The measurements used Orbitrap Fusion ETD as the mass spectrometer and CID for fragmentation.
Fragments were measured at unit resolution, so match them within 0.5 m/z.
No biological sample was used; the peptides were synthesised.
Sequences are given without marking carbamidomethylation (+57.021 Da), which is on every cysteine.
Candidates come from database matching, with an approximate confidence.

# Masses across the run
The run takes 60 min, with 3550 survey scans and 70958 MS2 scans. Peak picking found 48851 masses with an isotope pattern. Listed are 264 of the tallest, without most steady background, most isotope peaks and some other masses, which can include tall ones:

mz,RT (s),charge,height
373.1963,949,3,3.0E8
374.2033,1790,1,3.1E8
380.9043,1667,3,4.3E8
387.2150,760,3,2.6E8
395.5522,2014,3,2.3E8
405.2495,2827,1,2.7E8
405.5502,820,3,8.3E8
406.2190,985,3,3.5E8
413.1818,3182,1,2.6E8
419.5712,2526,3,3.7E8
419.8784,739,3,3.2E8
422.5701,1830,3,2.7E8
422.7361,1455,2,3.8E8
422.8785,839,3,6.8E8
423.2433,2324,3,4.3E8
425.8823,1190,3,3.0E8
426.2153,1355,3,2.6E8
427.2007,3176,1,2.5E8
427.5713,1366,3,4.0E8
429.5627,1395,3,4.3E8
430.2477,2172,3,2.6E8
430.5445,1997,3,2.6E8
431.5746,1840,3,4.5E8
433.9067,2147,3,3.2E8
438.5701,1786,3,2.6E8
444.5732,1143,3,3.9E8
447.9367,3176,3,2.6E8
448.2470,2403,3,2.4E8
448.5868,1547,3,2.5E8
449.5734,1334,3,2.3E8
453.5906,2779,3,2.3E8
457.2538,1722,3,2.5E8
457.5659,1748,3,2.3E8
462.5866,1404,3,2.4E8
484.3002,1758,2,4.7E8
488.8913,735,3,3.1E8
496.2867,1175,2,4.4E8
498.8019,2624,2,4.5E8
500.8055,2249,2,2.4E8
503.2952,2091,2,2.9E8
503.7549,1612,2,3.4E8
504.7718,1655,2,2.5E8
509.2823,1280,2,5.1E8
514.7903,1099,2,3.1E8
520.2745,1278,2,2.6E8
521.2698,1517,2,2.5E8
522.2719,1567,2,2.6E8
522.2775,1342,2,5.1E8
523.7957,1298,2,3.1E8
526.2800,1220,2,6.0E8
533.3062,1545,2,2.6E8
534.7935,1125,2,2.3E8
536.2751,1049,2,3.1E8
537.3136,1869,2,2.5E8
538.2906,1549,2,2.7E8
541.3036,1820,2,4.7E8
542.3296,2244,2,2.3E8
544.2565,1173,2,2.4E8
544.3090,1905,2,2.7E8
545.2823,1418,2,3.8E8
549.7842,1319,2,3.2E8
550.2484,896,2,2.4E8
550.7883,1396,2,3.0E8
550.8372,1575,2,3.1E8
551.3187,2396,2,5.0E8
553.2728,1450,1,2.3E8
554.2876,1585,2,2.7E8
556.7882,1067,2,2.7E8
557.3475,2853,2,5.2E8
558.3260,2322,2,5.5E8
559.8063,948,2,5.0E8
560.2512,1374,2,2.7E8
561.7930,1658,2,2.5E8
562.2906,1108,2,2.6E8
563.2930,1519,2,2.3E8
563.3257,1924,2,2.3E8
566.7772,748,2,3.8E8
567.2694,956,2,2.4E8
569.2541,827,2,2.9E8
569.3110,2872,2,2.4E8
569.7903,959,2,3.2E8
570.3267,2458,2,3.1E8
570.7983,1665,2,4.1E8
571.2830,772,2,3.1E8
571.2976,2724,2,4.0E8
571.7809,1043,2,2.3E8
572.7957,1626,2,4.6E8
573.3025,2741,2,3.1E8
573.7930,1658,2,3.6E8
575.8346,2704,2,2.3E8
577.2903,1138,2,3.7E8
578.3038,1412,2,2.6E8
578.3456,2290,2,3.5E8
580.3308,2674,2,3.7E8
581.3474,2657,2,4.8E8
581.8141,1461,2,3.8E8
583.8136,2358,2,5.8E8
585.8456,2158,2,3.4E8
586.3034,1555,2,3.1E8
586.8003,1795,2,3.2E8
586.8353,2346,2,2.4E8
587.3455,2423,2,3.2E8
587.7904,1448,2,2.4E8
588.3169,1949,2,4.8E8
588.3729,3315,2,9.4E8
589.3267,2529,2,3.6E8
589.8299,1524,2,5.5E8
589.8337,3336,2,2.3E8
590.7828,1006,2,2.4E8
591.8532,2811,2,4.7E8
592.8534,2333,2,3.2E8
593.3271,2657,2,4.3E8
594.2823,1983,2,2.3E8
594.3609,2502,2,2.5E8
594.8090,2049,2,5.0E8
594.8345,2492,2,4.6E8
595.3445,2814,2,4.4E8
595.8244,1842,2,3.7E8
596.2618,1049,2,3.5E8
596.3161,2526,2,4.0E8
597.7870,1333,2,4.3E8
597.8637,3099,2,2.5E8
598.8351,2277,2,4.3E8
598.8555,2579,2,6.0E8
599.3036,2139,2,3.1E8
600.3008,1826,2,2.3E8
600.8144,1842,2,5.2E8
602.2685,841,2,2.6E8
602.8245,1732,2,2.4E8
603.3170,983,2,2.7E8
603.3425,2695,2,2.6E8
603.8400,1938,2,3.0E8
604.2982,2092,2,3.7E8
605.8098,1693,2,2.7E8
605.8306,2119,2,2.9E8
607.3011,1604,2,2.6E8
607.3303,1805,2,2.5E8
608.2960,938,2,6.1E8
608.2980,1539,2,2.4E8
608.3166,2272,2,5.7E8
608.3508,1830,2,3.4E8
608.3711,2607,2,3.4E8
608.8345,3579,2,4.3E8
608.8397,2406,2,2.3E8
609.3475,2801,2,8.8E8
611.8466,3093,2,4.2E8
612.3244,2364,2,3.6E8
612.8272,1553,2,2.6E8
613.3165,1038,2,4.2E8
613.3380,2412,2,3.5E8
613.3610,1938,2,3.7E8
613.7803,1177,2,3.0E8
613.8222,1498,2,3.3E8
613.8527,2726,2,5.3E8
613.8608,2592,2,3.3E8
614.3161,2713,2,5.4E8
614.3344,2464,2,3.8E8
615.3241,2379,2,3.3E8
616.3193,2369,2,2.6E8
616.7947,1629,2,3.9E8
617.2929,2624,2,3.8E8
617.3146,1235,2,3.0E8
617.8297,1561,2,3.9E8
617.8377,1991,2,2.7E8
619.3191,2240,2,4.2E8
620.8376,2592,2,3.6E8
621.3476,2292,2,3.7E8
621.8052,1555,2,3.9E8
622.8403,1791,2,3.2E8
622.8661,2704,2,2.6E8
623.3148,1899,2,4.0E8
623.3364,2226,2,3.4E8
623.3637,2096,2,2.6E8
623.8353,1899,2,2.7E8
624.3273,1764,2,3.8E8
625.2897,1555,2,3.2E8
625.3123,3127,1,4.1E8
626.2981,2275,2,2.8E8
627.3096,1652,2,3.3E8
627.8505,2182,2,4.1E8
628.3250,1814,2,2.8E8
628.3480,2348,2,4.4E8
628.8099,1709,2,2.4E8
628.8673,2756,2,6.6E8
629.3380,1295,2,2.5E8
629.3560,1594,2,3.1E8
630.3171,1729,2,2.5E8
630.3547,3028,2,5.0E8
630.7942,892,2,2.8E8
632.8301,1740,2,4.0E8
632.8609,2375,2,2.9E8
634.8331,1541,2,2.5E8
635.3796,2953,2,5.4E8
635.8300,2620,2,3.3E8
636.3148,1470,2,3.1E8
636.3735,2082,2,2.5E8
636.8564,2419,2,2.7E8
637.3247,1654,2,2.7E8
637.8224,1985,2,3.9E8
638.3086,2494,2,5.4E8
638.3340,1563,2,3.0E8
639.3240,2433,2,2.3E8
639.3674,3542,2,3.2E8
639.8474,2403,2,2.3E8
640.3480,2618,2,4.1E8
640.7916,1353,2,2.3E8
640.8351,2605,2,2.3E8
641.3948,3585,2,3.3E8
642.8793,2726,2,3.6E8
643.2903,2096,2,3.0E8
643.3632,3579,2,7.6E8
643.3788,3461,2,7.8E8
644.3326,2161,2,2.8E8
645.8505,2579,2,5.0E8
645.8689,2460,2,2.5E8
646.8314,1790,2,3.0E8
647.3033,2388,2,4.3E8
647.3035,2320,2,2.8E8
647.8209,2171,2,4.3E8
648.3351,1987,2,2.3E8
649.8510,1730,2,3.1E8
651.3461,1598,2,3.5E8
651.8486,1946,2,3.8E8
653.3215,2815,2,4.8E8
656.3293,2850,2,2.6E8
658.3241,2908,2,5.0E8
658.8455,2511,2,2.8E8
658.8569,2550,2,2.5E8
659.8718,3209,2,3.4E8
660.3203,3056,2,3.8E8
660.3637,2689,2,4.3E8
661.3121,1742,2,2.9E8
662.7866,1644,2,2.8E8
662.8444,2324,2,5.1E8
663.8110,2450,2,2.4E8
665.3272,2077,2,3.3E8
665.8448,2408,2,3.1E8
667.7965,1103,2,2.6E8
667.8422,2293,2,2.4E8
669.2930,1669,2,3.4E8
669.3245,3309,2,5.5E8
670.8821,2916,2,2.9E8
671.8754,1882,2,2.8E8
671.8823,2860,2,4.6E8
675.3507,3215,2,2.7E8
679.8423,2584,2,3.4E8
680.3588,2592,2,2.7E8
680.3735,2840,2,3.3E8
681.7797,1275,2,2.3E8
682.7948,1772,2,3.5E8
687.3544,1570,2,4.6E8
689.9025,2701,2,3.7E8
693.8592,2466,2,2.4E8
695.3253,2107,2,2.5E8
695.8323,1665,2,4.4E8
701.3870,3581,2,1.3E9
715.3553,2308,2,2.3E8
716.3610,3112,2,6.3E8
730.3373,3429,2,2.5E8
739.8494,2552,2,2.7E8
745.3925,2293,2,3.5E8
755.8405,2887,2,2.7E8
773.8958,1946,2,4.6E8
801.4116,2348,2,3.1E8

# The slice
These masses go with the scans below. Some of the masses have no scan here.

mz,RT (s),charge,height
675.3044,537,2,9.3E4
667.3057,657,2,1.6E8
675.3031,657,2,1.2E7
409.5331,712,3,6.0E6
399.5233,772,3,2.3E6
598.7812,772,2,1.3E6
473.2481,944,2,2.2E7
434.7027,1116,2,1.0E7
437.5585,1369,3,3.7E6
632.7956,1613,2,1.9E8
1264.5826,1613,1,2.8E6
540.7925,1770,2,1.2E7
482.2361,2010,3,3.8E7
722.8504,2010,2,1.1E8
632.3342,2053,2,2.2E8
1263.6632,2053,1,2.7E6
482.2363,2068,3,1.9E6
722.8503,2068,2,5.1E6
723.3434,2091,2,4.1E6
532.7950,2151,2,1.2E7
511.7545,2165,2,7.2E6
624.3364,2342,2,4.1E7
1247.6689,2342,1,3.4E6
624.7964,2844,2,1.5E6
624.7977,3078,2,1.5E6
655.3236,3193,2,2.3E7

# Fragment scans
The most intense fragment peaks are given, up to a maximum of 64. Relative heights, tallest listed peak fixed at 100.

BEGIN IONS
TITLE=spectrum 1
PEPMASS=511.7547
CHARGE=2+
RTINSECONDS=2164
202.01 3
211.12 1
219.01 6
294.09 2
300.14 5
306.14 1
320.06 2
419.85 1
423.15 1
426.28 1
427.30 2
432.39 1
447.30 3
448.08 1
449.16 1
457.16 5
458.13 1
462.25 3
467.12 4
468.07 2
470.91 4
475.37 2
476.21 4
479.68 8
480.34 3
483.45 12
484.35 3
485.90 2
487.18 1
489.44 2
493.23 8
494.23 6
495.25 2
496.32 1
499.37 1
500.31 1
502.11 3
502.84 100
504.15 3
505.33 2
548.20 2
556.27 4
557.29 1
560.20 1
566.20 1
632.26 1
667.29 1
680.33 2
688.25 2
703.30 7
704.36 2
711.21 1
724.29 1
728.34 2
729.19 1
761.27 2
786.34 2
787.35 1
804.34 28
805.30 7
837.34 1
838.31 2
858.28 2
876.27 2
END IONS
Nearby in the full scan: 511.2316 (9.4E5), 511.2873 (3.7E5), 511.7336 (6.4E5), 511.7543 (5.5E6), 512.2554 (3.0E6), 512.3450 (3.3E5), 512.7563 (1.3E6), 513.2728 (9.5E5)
Explained peaks: precursor-H2O++ (502.84), y6 (804.34), y6 13C (805.30), y5 (703.30), b2 (219.01), y3 (457.16), y7++ (476.21), b4 (467.12), y4 (556.27), b2-NH3 (202.01), b3 (320.06), b7 (876.27), y2 (294.09), b5-H2O (548.20), y6-H2O (786.34), y5 13C (704.36), y3 13C (458.13), y4 13C (557.29)
First choice: AM(+15.99)TFVYFK
Conf.: 0.99

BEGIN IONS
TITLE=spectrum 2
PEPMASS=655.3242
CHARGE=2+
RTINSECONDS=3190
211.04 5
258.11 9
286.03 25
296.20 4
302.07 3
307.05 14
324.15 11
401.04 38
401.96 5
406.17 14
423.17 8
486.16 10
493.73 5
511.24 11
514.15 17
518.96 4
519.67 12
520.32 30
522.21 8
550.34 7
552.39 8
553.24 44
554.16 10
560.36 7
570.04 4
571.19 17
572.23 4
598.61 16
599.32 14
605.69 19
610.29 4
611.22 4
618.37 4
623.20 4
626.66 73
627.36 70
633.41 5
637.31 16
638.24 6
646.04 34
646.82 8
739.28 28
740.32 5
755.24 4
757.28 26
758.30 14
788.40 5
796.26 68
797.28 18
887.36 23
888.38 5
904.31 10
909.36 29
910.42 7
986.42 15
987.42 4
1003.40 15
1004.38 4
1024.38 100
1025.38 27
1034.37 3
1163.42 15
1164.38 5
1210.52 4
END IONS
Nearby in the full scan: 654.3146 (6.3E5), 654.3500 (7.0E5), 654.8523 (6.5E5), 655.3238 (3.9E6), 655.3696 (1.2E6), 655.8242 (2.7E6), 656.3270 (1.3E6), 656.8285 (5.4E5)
Explained peaks: y8 (1024.38), y6 (796.26), y4 (553.24), b3 (401.04), precursor-H2O++ (646.04), y7 (909.36), y5 (739.28), y8 13C (1025.38), b6 (757.28), b2 (286.03), y9++ (605.69), y6 13C (797.28), b5 (571.19), b4 (514.15), b9 (1163.42), b8 (1003.40), y3 (406.17), y2 (307.05), b6 13C (758.30), b7 (904.31), y4 13C (554.16), a4 (486.16), a2 (258.11), y7 13C (910.42), b3 13C (401.96), b9 13C (1164.38), y5 13C (740.32), b8 13C (1004.38), y9 (1210.52), b5 13C (572.23)
First choice: VWDLGWFVCK
Conf.: 0.99

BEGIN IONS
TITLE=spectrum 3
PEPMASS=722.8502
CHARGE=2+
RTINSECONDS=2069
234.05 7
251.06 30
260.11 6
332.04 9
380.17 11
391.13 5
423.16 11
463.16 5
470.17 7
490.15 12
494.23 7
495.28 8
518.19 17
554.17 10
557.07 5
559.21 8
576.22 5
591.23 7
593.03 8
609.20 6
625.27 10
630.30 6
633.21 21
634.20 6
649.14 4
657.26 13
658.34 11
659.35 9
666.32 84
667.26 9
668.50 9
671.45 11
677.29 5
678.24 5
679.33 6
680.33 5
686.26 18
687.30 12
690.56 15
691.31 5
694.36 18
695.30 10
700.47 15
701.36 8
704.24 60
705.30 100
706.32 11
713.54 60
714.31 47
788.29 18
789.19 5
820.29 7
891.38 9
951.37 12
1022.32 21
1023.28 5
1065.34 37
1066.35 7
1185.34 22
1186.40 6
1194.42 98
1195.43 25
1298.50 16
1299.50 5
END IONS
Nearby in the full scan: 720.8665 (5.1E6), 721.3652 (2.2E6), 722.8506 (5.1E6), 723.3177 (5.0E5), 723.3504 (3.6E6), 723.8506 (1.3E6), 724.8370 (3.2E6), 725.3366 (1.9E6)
Explained peaks: y9 (1194.42), y10++ (666.32), precursor-H2O++ (713.54), y8 (1065.34), b2 (251.06), y9 13C (1195.43), b9 (1185.34), b8 (1022.32), y6 (788.29), b10 (1298.50), b5 (657.26), y7 (951.37), y3 (423.16), b3 (380.17), y4 (554.17), y5 (625.27), b7 (891.38), b6 (820.29), y8 13C (1066.35), b4 (494.23), b2-NH3 (234.05), b9 13C (1186.40), y2 (260.11), b8 13C (1023.28), y6 13C (789.19), b10 13C (1299.50)
First choice: LHENYYAMYLK
Conf.: 0.99

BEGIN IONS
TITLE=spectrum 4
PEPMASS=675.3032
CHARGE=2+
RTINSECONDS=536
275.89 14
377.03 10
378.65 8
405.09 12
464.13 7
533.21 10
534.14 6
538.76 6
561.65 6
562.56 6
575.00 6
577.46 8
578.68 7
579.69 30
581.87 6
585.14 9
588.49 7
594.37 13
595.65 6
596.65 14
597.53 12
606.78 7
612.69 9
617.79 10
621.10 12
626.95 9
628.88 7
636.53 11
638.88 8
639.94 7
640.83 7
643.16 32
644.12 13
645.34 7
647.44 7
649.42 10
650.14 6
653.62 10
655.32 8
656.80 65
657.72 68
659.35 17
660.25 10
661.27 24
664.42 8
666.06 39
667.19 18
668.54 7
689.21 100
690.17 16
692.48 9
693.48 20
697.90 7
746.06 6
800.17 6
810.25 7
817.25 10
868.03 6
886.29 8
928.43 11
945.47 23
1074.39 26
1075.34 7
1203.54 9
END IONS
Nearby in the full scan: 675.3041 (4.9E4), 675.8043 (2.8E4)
Explained peaks: y6 (689.21), precursor-H2O++ (666.06), b5-H2O (643.16), y9 or b9 (1074.39), b5 (661.27), y8 (945.47), y6 13C (690.17), b2 or y2 (275.89), b3 (405.09), y7 (817.25), y3 or a3 (377.03), b4 (533.21), b10 (1203.54), b7 (886.29), y4 (464.13), y7-NH3 (800.17)
First choice: M(+15.99)QEQQPQSTEK
Conf.: 0.99

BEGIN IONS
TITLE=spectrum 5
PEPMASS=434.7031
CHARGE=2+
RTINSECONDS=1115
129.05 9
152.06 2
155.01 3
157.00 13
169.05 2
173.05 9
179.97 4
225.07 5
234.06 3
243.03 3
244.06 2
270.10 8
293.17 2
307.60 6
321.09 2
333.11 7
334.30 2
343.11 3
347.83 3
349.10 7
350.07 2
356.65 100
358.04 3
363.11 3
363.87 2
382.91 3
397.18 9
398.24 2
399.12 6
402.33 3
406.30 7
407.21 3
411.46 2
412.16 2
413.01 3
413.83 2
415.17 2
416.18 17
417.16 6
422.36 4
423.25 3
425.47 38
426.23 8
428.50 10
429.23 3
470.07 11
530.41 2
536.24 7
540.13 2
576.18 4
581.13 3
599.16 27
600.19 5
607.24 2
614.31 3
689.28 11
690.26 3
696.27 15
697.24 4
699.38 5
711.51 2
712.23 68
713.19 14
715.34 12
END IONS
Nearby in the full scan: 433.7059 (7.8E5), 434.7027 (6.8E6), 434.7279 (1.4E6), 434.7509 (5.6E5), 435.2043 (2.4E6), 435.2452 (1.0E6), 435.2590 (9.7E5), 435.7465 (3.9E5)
Explained peaks: y6++ (356.65), y6 (712.23), precursor-H2O++ (425.47), y5 (599.16), b6 (696.27), y6 13C (713.19), b2 (157.00), y4 (470.07), b7++ or y7-H2O++ (397.18), a2 (129.05), y2 (173.05), b3 (270.10), y3 (333.11), b5 (536.24), b4 (399.12), y5 13C (600.19), b6 13C (697.24), y5-H2O (581.13), y2-H2O (155.01)
First choice: GVLEHCPG
Conf.: 0.99

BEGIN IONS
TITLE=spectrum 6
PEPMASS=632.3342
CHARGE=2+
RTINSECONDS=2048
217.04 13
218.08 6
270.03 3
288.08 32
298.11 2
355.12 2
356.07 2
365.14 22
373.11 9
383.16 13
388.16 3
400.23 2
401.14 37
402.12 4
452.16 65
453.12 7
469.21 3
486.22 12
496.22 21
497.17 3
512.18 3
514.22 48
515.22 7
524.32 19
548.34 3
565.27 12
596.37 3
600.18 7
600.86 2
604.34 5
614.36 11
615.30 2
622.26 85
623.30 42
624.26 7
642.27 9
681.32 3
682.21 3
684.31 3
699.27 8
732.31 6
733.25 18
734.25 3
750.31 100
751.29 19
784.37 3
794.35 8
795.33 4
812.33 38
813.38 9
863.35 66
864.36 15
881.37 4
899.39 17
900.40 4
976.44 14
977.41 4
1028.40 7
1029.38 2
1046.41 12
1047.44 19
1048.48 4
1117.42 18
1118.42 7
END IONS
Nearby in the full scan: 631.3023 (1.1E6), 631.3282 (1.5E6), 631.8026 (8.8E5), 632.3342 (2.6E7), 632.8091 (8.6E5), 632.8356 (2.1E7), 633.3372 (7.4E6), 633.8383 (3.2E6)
Explained peaks: y7 (750.31), y6 (622.26), y8 (863.35), y4 (452.16), b5 (514.22), b8 (812.33), b4 (401.14), b3 (288.08), y3 (365.14), b5-H2O (496.22), y10++ (524.32), y7 13C (751.29), y10 (1047.44), b11 (1117.42), y7-NH3 (733.25), b9 (899.39), y8 13C (864.36), y9 (976.44), b4-H2O (383.16), b2 (217.04), y5 (565.27), b10 (1046.41), a5 (486.22), a4 (373.11), b6 (642.27), b8 13C (813.38), b7 (699.27), b8-H2O (794.35), b5 13C (515.22), b11 13C (1118.42), y4 13C (453.12), b10-H2O (1028.40), y2 (218.08), y7-H2O (732.31), y6-H2O (604.34), y10 13C (1048.48), b9 13C (900.40), y9 13C (977.41), b9-H2O (881.37), b4 13C (402.12), b7-H2O (681.32), y7-NH3 13C (734.25), b3-H2O (270.03), a8 (784.37)
First choice: SEALIQGLSM(+15.99)AK
Conf.: 0.99

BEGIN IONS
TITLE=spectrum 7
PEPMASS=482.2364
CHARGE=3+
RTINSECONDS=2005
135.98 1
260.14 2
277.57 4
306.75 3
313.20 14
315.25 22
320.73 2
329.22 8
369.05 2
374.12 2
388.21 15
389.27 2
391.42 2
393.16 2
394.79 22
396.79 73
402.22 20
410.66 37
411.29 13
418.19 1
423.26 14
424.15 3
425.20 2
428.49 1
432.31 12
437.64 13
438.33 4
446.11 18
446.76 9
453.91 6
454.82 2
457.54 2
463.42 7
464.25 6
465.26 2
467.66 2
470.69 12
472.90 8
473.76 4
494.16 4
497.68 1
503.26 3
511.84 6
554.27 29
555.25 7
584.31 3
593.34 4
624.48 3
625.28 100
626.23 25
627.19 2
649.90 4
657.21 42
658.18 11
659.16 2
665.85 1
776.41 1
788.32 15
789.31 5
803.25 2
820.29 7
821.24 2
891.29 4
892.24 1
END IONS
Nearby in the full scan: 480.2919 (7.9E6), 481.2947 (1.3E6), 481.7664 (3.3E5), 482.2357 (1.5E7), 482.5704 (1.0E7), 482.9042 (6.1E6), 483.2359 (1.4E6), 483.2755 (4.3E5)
The same neutral mass as scan 3, in a different charge state. The peaks in common include that scan's b4, b5, b6, b7, y3, y4, y5 and y6.
Explained peaks: y5 (625.28), b5 (657.21), b6++ (410.66), y4 (554.27), y5 13C (626.23), y6++ (394.79), b7++ (446.11), y6 (788.32), y3 (423.26), y5++ (313.20), b7-NH3++ or b7-H2O++ (437.64), b5 13C (658.18), b5++ (329.22), y4 13C (555.25), b6 (820.29), b8++ (511.84), y6 13C (789.31), b10++ (649.90), b4 (494.16), y4++ (277.57), b7 (891.29), b9++ (593.34), y3 13C (424.15), b9-H2O++ (584.31), b6 13C (821.24), imm. Y (135.98), b7 13C (892.24)
First choice: LHENYYAMYLK
Conf.: 0.99

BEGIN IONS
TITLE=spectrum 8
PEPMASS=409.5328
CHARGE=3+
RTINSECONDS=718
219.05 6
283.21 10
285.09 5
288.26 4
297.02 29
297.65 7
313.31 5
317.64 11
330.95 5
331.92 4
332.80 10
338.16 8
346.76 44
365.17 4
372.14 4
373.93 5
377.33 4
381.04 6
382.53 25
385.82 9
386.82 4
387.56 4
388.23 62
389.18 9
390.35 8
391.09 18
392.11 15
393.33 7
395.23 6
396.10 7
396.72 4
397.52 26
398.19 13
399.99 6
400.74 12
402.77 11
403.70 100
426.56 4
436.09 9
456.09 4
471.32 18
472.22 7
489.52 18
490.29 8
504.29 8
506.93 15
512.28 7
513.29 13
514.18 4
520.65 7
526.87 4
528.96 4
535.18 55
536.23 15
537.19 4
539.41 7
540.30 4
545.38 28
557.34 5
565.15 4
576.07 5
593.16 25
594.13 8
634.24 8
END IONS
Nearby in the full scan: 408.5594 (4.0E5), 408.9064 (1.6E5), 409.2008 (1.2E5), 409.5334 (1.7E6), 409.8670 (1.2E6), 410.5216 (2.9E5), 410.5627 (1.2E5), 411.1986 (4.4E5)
Explained peaks: precursor-H2O+++ (403.70), y4 (535.18), b6++ (346.76), b5++ (297.02), y9++ (545.38), b5 (593.16), y4 13C (536.23), y5++ (317.64), y3 (436.09), y5 (634.24), b5 13C (594.13), b2 (285.09), b4 (456.09)
First choice: HFGNHVVM(+15.99)NR
Conf.: 0.99

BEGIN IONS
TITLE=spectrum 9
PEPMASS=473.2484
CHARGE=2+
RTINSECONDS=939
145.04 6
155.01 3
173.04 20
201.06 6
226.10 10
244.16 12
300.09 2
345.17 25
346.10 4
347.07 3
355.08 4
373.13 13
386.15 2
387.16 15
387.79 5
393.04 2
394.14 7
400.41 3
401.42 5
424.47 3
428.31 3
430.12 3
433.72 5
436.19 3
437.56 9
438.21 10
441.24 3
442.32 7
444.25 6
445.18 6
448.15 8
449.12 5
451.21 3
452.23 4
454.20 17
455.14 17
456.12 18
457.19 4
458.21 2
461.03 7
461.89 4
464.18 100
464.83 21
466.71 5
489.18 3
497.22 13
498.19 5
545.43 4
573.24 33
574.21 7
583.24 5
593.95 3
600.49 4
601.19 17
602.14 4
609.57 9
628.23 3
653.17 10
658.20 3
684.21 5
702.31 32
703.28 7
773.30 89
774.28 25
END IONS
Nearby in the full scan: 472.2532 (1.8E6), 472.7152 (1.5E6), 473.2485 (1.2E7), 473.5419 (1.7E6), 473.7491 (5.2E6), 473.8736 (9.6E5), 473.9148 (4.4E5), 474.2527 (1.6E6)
Explained peaks: precursor-H2O++ (464.18), y7 (773.30), y5 (573.24), y6 (702.31), y3 (345.17), y7 13C (774.28), b2 (173.04), y4-H2O (456.12), b5-H2O (454.20), b6 (601.19), y7++ (387.16), b4 (373.13), y2 or b3 (244.16), y8++ (438.21), b3-H2O or y2-H2O (226.10), y6 13C (703.28), y5 13C (574.21), a2 (145.04), a5 (444.25), b6-H2O (583.24), b4-H2O (355.08), b6 13C (602.14), b2-H2O (155.01)
First choice: ATAEVETPK
Conf.: 0.99

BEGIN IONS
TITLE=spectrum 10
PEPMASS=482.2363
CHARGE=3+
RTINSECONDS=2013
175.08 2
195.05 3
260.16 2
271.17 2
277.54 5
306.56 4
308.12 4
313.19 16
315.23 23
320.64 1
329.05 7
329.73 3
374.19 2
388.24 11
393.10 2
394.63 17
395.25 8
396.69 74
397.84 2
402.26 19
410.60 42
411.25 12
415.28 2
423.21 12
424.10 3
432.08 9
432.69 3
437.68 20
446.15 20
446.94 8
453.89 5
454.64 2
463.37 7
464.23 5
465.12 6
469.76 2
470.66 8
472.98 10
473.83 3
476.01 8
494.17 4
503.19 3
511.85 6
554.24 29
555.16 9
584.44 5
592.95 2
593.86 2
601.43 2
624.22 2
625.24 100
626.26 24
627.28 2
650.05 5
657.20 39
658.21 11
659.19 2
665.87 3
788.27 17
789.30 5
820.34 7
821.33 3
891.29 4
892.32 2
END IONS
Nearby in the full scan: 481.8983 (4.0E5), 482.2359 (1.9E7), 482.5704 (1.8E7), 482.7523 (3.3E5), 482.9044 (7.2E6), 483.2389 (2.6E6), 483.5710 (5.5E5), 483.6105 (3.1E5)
The same precursor as scan 7 and at about the same time. Recurring here: scan 7's b7++, b8++, y3, y4, y5, y5++, y6 and y6++.
Explained peaks: y5 (625.24), b6++ (410.60), b5 (657.20), y4 (554.24), y5 13C (626.26), b7-NH3++ or b7-H2O++ (437.68), b7++ (446.15), y6++ (394.63), y6 (788.27), y5++ (313.19), y3 (423.21), b5 13C (658.21), y4 13C (555.16), b6 (820.34), b5++ (329.05), b8++ (511.85), y6 13C (789.30), b4 (494.17), b7 (891.29), b6 13C (821.33), y3 13C (424.10), b7 13C (892.32), y2 (260.16)
First choice: LHENYYAMYLK
Conf.: 0.99

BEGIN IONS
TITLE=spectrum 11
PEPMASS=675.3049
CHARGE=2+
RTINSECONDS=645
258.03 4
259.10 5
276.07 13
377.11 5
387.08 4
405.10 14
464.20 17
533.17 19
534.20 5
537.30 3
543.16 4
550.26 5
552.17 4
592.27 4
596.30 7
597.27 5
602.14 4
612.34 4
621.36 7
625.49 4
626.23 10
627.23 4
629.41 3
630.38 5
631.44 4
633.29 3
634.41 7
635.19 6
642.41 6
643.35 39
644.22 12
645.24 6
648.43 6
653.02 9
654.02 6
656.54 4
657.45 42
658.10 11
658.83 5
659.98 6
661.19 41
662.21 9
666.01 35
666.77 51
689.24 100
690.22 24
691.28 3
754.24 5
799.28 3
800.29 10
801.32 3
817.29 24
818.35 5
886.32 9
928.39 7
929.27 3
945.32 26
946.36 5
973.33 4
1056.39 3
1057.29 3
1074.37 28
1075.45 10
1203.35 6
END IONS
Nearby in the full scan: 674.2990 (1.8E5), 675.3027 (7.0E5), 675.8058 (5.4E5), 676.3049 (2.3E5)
Same precursor as scan 4, but 2 min later. Recurring here: that scan's b4, b5, b7, b10, y4, y6, y7 and y8.
Explained peaks: y6 (689.24), precursor-H2O++ (666.77), b5 (661.19), b9 or y9 (1074.37), y8 (945.32), y7 (817.29), y6 13C (690.22), b4 (533.17), y4 (464.20), b3 (405.10), b2 or y2 (276.07), y7-NH3 (800.29), b5 13C (662.21), b7 (886.32), y8-NH3 (928.39), b10 (1203.35), y7 13C (818.35), y8 13C (946.36), b4 13C (534.20), b8 (973.33), y5 (592.27), b3-H2O (387.08), y7-NH3 13C (801.32), y7-H2O (799.28), y8-NH3 13C (929.27)
First choice: M(+15.99)QEQQPQSTEK
Conf.: 0.99

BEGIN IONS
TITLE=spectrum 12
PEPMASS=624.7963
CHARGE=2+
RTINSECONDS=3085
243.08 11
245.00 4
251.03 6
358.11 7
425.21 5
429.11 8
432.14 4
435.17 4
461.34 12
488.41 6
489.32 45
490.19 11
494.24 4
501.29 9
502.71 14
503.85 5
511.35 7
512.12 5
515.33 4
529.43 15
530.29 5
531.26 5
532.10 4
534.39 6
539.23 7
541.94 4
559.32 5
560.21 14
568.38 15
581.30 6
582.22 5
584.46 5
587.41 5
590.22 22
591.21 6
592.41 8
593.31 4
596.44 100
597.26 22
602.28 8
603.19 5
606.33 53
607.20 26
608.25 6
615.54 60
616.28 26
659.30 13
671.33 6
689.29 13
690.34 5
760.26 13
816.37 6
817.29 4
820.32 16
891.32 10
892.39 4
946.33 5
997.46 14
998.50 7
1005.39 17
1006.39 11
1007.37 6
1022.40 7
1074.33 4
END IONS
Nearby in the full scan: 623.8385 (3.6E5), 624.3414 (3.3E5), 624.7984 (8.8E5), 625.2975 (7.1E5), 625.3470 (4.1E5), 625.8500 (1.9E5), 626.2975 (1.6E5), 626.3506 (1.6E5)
Explained peaks: precursor-H2O++ (615.54), y4 (489.32), y5 (590.22), y7 (820.32), y9++ (502.71), b5 (560.21), b6 (659.30), y6 (689.29), b7 (760.26), y4 13C (490.19), y8 (891.32), b4 (429.11), b3 (358.11), y5 13C (591.21), y6-H2O (671.33), y6 13C (690.34), b9 (946.33), b10 (1074.33), b2 (245.00), y3 (432.14), b8 (817.29), y8 13C (892.39)
First choice: DELAMVTGEQR
Conf.: 0.99

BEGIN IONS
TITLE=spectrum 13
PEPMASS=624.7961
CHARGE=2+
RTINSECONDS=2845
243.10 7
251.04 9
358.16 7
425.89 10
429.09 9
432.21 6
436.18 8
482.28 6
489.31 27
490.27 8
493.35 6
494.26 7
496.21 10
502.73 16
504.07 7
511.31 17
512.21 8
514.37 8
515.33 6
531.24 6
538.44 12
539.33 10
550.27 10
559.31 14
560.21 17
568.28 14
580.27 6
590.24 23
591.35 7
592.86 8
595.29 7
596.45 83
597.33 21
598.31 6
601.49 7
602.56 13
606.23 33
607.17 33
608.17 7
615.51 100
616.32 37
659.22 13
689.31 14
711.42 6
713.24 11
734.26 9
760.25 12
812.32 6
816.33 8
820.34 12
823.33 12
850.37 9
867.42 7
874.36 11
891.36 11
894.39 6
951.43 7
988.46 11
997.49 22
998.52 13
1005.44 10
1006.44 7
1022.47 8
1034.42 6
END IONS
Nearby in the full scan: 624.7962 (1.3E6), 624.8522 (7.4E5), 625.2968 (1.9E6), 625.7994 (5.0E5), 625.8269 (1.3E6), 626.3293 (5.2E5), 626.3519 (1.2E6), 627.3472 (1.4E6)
Same precursor as scan 12, but 4 min earlier. Shared peaks include that scan's b7, y3, y4, y5, y6, y7, y8 and y9++.
Explained peaks: precursor-H2O++ (615.51), y4 (489.31), y5 (590.24), b5 (560.21), y9++ (502.73), y6 (689.31), b6 (659.22), y7 (820.34), b7 (760.25), y8-NH3 (874.36), y8 (891.36), b4 (429.09), y4 13C (490.27), y5 13C (591.35), b3 (358.16), y3 (432.21)
First choice: DELAMVTGEQR
Conf.: 0.99

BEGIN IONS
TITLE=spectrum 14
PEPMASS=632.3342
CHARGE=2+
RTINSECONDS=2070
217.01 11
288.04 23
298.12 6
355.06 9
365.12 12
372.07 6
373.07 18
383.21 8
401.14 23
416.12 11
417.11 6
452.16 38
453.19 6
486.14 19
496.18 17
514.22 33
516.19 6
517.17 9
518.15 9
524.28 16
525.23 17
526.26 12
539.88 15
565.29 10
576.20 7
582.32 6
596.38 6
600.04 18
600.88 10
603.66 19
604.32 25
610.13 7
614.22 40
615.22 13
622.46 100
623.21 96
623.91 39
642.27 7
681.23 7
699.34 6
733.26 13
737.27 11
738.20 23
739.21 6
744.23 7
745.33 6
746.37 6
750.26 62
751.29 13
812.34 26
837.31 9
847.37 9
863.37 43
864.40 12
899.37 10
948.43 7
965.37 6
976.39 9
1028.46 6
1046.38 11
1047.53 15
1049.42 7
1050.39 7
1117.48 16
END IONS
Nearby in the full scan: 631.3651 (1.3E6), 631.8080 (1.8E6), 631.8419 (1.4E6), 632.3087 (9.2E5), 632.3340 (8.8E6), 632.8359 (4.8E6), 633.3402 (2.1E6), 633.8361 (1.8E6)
The same precursor as scan 6 and at about the same time. Recurring here: scan 6's y4, y5, y6, y7, y8, y9, y10 and y10++.
Explained peaks: y6 (622.46), precursor-H2O++ (623.21), y7 (750.26), y8 (863.37), y4 (452.16), b5 (514.22), b8 (812.34), b4 (401.14), b3 (288.04), a5 (486.14), a4 (373.07), b5-H2O (496.18), b11 (1117.48), y10++ (524.28), y10 (1047.53), y7 13C (751.29), y7-NH3 (733.26), y8 13C (864.40), y3 (365.12), b2 (217.01), b10 (1046.38), b9 (899.37), y5 (565.29), y9 (976.39), b4-H2O (383.21), b7-H2O (681.23), b6 (642.27), b10-H2O (1028.46), b7 (699.34), y4 13C (453.19)
First choice: SEALIQGLSM(+15.99)AK
Conf.: 0.99

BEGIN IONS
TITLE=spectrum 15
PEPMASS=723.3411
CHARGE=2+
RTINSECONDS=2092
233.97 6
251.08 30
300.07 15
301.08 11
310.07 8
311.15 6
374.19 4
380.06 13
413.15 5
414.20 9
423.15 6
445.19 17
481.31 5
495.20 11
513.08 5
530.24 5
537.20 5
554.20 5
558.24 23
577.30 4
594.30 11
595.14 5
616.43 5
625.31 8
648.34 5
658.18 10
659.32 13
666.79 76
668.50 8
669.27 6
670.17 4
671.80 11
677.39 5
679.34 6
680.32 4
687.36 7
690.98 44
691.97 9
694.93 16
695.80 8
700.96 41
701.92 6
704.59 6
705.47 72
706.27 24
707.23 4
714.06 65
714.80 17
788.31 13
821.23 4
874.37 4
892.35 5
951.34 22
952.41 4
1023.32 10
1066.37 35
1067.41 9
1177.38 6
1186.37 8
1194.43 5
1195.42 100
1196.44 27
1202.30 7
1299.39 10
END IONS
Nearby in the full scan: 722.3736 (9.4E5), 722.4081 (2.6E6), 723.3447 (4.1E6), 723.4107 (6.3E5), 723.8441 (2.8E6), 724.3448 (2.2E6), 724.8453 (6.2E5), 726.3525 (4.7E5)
Against scan 7, the neutral mass is about 0.98 Da heavier. Recurring here: that scan's y3, y4, y5 and y6.
Explained peaks: y9 (1195.42), y10++ (666.79), precursor-H2O++ (714.06), y8 (1066.37), b2 (251.08), y9 13C (1196.44), y7 (951.34), b3 (380.06), y6 (788.31), b4 (495.20), b8 (1023.32), b10 (1299.39), b5 (658.18), y8 13C (1067.41), b9 (1186.37), y5 (625.31), y9-H2O (1177.38), y3 (423.15), y4-NH3 (537.20), b7 (892.35), y4 (554.20), y7 13C (952.41), b7-H2O (874.37), b6 (821.23)
First choice: LHEN(+0.98)YYAMYLK
Conf.: 0.99

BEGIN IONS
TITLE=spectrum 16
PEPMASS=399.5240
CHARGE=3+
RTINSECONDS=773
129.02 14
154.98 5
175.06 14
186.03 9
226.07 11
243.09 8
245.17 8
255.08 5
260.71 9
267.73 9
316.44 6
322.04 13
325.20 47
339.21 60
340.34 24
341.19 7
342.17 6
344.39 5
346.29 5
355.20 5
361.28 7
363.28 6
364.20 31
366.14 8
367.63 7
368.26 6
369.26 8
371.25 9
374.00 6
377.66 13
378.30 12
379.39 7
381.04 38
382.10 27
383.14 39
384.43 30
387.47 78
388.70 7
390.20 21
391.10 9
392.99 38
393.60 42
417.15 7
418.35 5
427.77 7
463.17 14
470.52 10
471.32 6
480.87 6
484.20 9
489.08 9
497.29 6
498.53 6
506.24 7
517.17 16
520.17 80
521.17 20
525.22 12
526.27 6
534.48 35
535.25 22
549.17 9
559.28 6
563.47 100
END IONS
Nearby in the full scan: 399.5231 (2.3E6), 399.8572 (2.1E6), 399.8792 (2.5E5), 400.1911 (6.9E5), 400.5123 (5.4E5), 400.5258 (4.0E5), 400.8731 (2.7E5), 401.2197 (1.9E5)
Explained peaks: y5 (520.17), b5++ (339.21), precursor-H2O+++ (393.60), y9++ (534.48), y3 (364.20), y5 13C (521.17), b4 (517.17), y4 (463.17), y1-H2O (129.02), b2 (226.07), y5++ (260.71), b3-H2O (371.25), b7++ (417.15), b6++ (367.63), b8++ (497.29)
First choice: KPYQCGVCGK
Conf.: 0.99

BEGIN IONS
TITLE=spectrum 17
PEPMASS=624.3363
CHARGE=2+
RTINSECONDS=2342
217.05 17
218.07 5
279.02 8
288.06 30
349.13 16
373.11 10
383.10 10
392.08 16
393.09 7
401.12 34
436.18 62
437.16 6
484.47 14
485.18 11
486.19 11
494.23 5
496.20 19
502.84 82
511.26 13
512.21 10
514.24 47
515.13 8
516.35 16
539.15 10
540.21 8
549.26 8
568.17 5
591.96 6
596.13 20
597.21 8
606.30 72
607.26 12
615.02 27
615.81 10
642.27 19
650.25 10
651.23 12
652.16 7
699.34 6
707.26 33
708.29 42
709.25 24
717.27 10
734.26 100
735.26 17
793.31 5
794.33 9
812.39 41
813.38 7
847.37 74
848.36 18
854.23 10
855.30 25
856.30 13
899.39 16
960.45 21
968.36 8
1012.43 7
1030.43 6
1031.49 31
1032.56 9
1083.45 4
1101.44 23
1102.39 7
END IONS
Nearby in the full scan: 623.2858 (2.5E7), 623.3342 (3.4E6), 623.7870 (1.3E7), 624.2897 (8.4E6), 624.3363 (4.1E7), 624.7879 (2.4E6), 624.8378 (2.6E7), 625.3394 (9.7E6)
Against scan 6, this peptide measures about 16.00 Da lighter. Shared peaks include that scan's b3, b4, b5, b6, b7, b8, b9 and y2. Shifted by that mass: that scan's b10 to 1030.43, b11 to 1101.44, y3 to 349.13, y4 to 436.18, y5 to 549.26.
Explained peaks: y7 (734.26), y8 (847.37), y6 (606.30), y4 (436.18), b5 (514.24), b8 (812.39), b4 (401.12), y10 (1031.49), b3 (288.06), b11 (1101.44), y9 (960.45), b5-H2O (496.20), b6 (642.27), y8 13C (848.36), y7 13C (735.26), b2 (217.05), y3 (349.13), y10++ (516.35), b9 (899.39), y6 13C (607.26), b4-H2O (383.10), y7-NH3 (717.27), a4 (373.11), b8-H2O (794.33), y10 13C (1032.56), y5 (549.26), b5 13C (515.13), b10-H2O (1012.43), b8 13C (813.38), b11 13C (1102.39), b7 (699.34), y4 13C (437.16), b10 (1030.43), y2 (218.07), b11-H2O (1083.45)
First choice: SEALIQGLSMAK
Conf.: 0.99

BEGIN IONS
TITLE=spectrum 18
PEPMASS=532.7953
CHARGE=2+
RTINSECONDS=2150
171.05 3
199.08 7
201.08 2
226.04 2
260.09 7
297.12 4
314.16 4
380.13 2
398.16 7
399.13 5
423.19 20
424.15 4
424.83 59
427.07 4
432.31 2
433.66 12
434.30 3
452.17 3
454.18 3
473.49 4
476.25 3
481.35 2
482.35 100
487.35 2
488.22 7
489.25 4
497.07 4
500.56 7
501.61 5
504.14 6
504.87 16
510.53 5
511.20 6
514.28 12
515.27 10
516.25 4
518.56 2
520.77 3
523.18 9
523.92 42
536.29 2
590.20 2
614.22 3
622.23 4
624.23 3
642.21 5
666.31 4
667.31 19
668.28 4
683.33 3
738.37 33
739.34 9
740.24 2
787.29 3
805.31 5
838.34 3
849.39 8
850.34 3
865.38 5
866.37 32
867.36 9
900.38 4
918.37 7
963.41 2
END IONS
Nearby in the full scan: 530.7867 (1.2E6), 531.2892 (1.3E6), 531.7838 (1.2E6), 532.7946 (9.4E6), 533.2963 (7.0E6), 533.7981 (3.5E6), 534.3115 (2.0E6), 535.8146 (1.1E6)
Explained peaks: y8++ (482.35), precursor-H2O++ (523.92), y6 (738.37), y7 (866.37), y3 (423.19), y5 (667.31), y7++ (433.66), y6 13C (739.34), y7 13C (867.36), y7-NH3 (849.39), y2 (260.09), b8 (918.37), b4 (398.16), b2 (199.08), b5-H2O (511.20), b6 (642.21), b7 (805.31), y5 13C (668.28), y3 13C (424.15), b8-H2O (900.38), b7-H2O (787.29), y7-NH3 13C (850.34), a6 (614.22), a2 (171.05), b6-H2O (624.23), y4 (536.29), y8 (963.41), b4-H2O (380.13)
First choice: TPQAMLYLK
Conf.: 0.99

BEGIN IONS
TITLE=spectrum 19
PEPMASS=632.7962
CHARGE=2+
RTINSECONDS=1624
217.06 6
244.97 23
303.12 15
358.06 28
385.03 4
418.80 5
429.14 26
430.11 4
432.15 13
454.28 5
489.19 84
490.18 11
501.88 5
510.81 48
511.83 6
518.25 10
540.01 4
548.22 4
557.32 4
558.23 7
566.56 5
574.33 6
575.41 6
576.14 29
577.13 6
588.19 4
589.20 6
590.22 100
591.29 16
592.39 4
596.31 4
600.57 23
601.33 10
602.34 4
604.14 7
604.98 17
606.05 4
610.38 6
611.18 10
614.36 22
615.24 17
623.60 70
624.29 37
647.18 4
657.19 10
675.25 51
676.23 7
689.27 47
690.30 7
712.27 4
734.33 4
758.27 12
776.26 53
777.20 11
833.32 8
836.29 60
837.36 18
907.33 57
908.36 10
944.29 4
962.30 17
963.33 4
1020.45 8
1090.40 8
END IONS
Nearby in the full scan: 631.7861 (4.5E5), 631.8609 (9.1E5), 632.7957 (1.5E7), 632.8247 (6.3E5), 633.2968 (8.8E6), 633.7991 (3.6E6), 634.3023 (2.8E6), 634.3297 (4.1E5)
Compared with scan 12, the neutral mass is about 16.00 Da heavier. The peaks in common include that scan's b2, b3, b4, y3, y4, y5 and y6. Moved by the same mass: that scan's b5 to 576.14, b6 to 675.25, b7 to 776.26, b8 to 833.32, b9 to 962.30.
Explained peaks: y5 (590.22), y4 (489.19), precursor-H2O++ (623.60), y7 (836.29), y8 (907.33), b7 (776.26), b6 (675.25), y9++ (510.81), y6 (689.27), b5 (576.14), b3 (358.06), b4 (429.14), b2 (244.97), y7 13C (837.36), b9 (962.30), y5 13C (591.29), y2 (303.12), y3 (432.15), b7-H2O (758.27), b7 13C (777.20), y4 13C (490.18), b6-H2O (657.19), y8 13C (908.36), b10 (1090.40), b8 (833.32), y9 (1020.45), b5-H2O (558.23), b6 13C (676.23), y6 13C (690.30), y10++ (575.41), b5 13C (577.13), a2 (217.06), y8++ (454.28), y7++ (418.80), b9 13C (963.33), a5 (548.22), a6 (647.18), b9-H2O (944.29), b4 13C (430.11)
First choice: DELAM(+15.99)VTGEQR
Conf.: 0.99

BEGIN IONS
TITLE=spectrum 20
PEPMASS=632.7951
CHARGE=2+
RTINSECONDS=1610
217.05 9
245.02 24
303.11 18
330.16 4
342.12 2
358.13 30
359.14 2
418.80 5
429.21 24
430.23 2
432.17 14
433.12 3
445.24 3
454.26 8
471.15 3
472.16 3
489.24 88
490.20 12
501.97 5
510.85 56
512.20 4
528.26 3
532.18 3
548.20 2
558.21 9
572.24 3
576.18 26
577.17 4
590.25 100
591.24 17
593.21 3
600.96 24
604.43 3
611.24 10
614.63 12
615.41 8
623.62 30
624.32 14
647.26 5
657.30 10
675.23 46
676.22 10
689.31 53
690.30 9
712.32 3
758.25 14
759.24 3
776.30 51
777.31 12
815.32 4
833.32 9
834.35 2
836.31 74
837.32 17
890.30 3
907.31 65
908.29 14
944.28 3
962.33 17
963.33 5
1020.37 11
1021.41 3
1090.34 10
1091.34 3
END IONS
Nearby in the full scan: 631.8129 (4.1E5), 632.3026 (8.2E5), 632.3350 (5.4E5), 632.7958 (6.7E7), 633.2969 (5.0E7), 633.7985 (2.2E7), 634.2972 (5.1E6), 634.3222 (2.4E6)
The same precursor as scan 19 and at about the same time. Shared peaks include scan 19's y5, y6, y7, y7++, y8, y8++, y9 and y9++.
Explained peaks: y5 (590.25), y4 (489.24), y7 (836.31), y8 (907.31), y9++ (510.85), y6 (689.31), b7 (776.30), b6 (675.23), b3 (358.13), precursor-H2O++ (623.62), b5 (576.18), b2 (245.02), b4 (429.21), y2 (303.11), b9 (962.33), y7 13C (837.32), y5 13C (591.24), b7-H2O (758.25), y8 13C (908.29), y3 (432.17), b7 13C (777.31), y4 13C (490.20), y9 (1020.37), b10 (1090.34), b6-H2O (657.30), b6 13C (676.22), b5-H2O (558.21), b8 (833.32), a2 (217.05), y6 13C (690.30), y8++ (454.26), y7++ (418.80), b9 13C (963.33), a6 (647.26), a3 (330.16), b8-H2O (815.32), b5 13C (577.17), b10 13C (1091.34), b7-H2O 13C (759.24), b9-H2O (944.28), y9 13C (1021.41), y4-NH3 (472.16), y5-H2O (572.24), y4-H2O (471.15), y3 13C (433.12), y8-NH3 (890.30), a5 (548.20), b8 13C (834.35), b3 13C (359.14), b4 13C (430.23)
First choice: DELAM(+15.99)VTGEQR
Conf.: 0.99

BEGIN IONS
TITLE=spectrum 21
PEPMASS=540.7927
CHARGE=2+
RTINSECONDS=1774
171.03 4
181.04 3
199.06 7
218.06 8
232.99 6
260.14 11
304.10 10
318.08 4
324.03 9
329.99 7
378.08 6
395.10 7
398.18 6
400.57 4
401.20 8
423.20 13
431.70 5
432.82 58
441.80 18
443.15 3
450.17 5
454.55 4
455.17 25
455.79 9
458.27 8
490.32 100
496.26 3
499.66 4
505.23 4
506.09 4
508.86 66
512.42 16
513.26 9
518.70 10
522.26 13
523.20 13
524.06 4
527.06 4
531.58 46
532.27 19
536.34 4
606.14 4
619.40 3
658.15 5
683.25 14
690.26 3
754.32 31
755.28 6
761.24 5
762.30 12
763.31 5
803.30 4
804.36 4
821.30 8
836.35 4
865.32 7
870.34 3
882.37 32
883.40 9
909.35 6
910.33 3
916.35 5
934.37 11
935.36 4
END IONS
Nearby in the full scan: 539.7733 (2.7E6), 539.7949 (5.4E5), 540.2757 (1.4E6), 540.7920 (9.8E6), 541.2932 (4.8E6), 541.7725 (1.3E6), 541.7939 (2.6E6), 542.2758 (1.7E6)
Against scan 18, the neutral mass is about 15.99 Da heavier. The peaks in common include scan 18's b2, b4, y2, y3 and y4. Moved by the same mass: scan 18's b6 to 658.15, b7 to 821.30, b8 to 934.37, y5 to 683.25, y6 to 754.32.
Explained peaks: y8++ (490.32), precursor-H2O++ (531.58), y7 (882.37), y6 (754.32), y7++ (441.80), y5 (683.25), y3 (423.20), b8 (934.37), y2 (260.14), y7 13C (883.40), b7 (821.30), y7-NH3 (865.32), b2 (199.06), b4 (398.18), y6 13C (755.28), b6 (658.15), b8-H2O (916.35), a2 (171.03), b7-H2O (803.30), b5-H2O (527.06), b8 13C (935.36), y4 (536.34), b2-H2O (181.04)
First choice: TPQAM(+15.99)LYLK
Conf.: 0.99

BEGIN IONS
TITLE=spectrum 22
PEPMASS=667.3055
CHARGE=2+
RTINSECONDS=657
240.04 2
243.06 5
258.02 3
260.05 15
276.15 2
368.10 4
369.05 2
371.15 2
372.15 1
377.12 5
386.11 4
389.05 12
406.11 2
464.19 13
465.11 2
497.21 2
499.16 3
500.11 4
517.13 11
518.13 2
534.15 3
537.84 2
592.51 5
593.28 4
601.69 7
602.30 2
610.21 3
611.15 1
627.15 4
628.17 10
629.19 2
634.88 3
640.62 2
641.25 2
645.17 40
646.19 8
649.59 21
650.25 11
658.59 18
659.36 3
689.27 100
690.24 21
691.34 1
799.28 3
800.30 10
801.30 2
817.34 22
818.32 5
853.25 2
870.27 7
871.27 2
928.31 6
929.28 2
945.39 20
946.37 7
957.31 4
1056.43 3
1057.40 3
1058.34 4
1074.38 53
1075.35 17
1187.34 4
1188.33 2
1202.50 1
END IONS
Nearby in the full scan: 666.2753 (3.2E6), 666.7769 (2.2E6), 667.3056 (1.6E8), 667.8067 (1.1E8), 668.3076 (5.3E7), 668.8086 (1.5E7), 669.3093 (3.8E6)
Compared with scan 4, the neutral mass is about 16.00 Da lighter. Shared peaks include that scan's y4, y6, y7 and y8. Shifted by that mass: that scan's b3 to 389.05, b4 to 517.13, b5 to 645.17, b7 to 870.27, b10 to 1187.34.
Explained peaks: y6 (689.27), y9 (1074.38), b5 (645.17), y7 (817.34), y6 13C (690.24), y8 (945.39), y9 13C (1075.35), b2 (260.05), y4 (464.19), b3 (389.05), b4 (517.13), b5-NH3 (628.17), y7-NH3 (800.30), b5 13C (646.19), y10++ (601.69), b7 (870.27), y8 13C (946.37), y8-NH3 (928.31), y3 (377.12), y7 13C (818.32), b2-NH3 (243.06), b5-H2O (627.15), b8 (957.31), b10 (1187.34), b4-NH3 (500.11), b9 (1058.34), y9-H2O (1056.43), y2-H2O (258.02), y7-H2O (799.28), b4-H2O (499.16), y4 13C (465.11), y7-NH3 13C (801.30), b7 13C (871.27), b4 13C (518.13), b5-NH3 13C (629.19), b10 13C (1188.33), y8-NH3 13C (929.28)
First choice: MQEQQPQSTEK
Conf.: 0.99

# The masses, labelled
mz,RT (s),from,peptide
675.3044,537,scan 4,M(+15.99)QEQQPQSTEK
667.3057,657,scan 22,MQEQQPQSTEK
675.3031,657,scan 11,M(+15.99)QEQQPQSTEK
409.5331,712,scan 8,HFGNHVVM(+15.99)NR
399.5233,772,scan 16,KPYQCGVCGK
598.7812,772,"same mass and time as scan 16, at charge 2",KPYQCGVCGK
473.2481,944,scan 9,ATAEVETPK
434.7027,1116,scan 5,GVLEHCPG
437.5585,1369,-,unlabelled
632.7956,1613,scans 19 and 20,DELAM(+15.99)VTGEQR
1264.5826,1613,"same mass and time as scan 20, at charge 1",DELAM(+15.99)VTGEQR
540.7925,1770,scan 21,TPQAM(+15.99)LYLK
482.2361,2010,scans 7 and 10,LHENYYAMYLK
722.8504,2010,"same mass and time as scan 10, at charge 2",LHENYYAMYLK
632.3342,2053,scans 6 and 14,SEALIQGLSM(+15.99)AK
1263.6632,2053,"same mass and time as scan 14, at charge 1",SEALIQGLSM(+15.99)AK
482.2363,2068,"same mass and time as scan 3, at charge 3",LHENYYAMYLK
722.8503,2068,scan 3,LHENYYAMYLK
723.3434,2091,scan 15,LHEN(+0.98)YYAMYLK
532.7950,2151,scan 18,TPQAMLYLK
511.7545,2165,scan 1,AM(+15.99)TFVYFK
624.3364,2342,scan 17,SEALIQGLSMAK
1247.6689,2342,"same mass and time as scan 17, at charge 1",SEALIQGLSMAK
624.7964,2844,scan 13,DELAMVTGEQR
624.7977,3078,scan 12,DELAMVTGEQR
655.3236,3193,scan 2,VWDLGWFVCK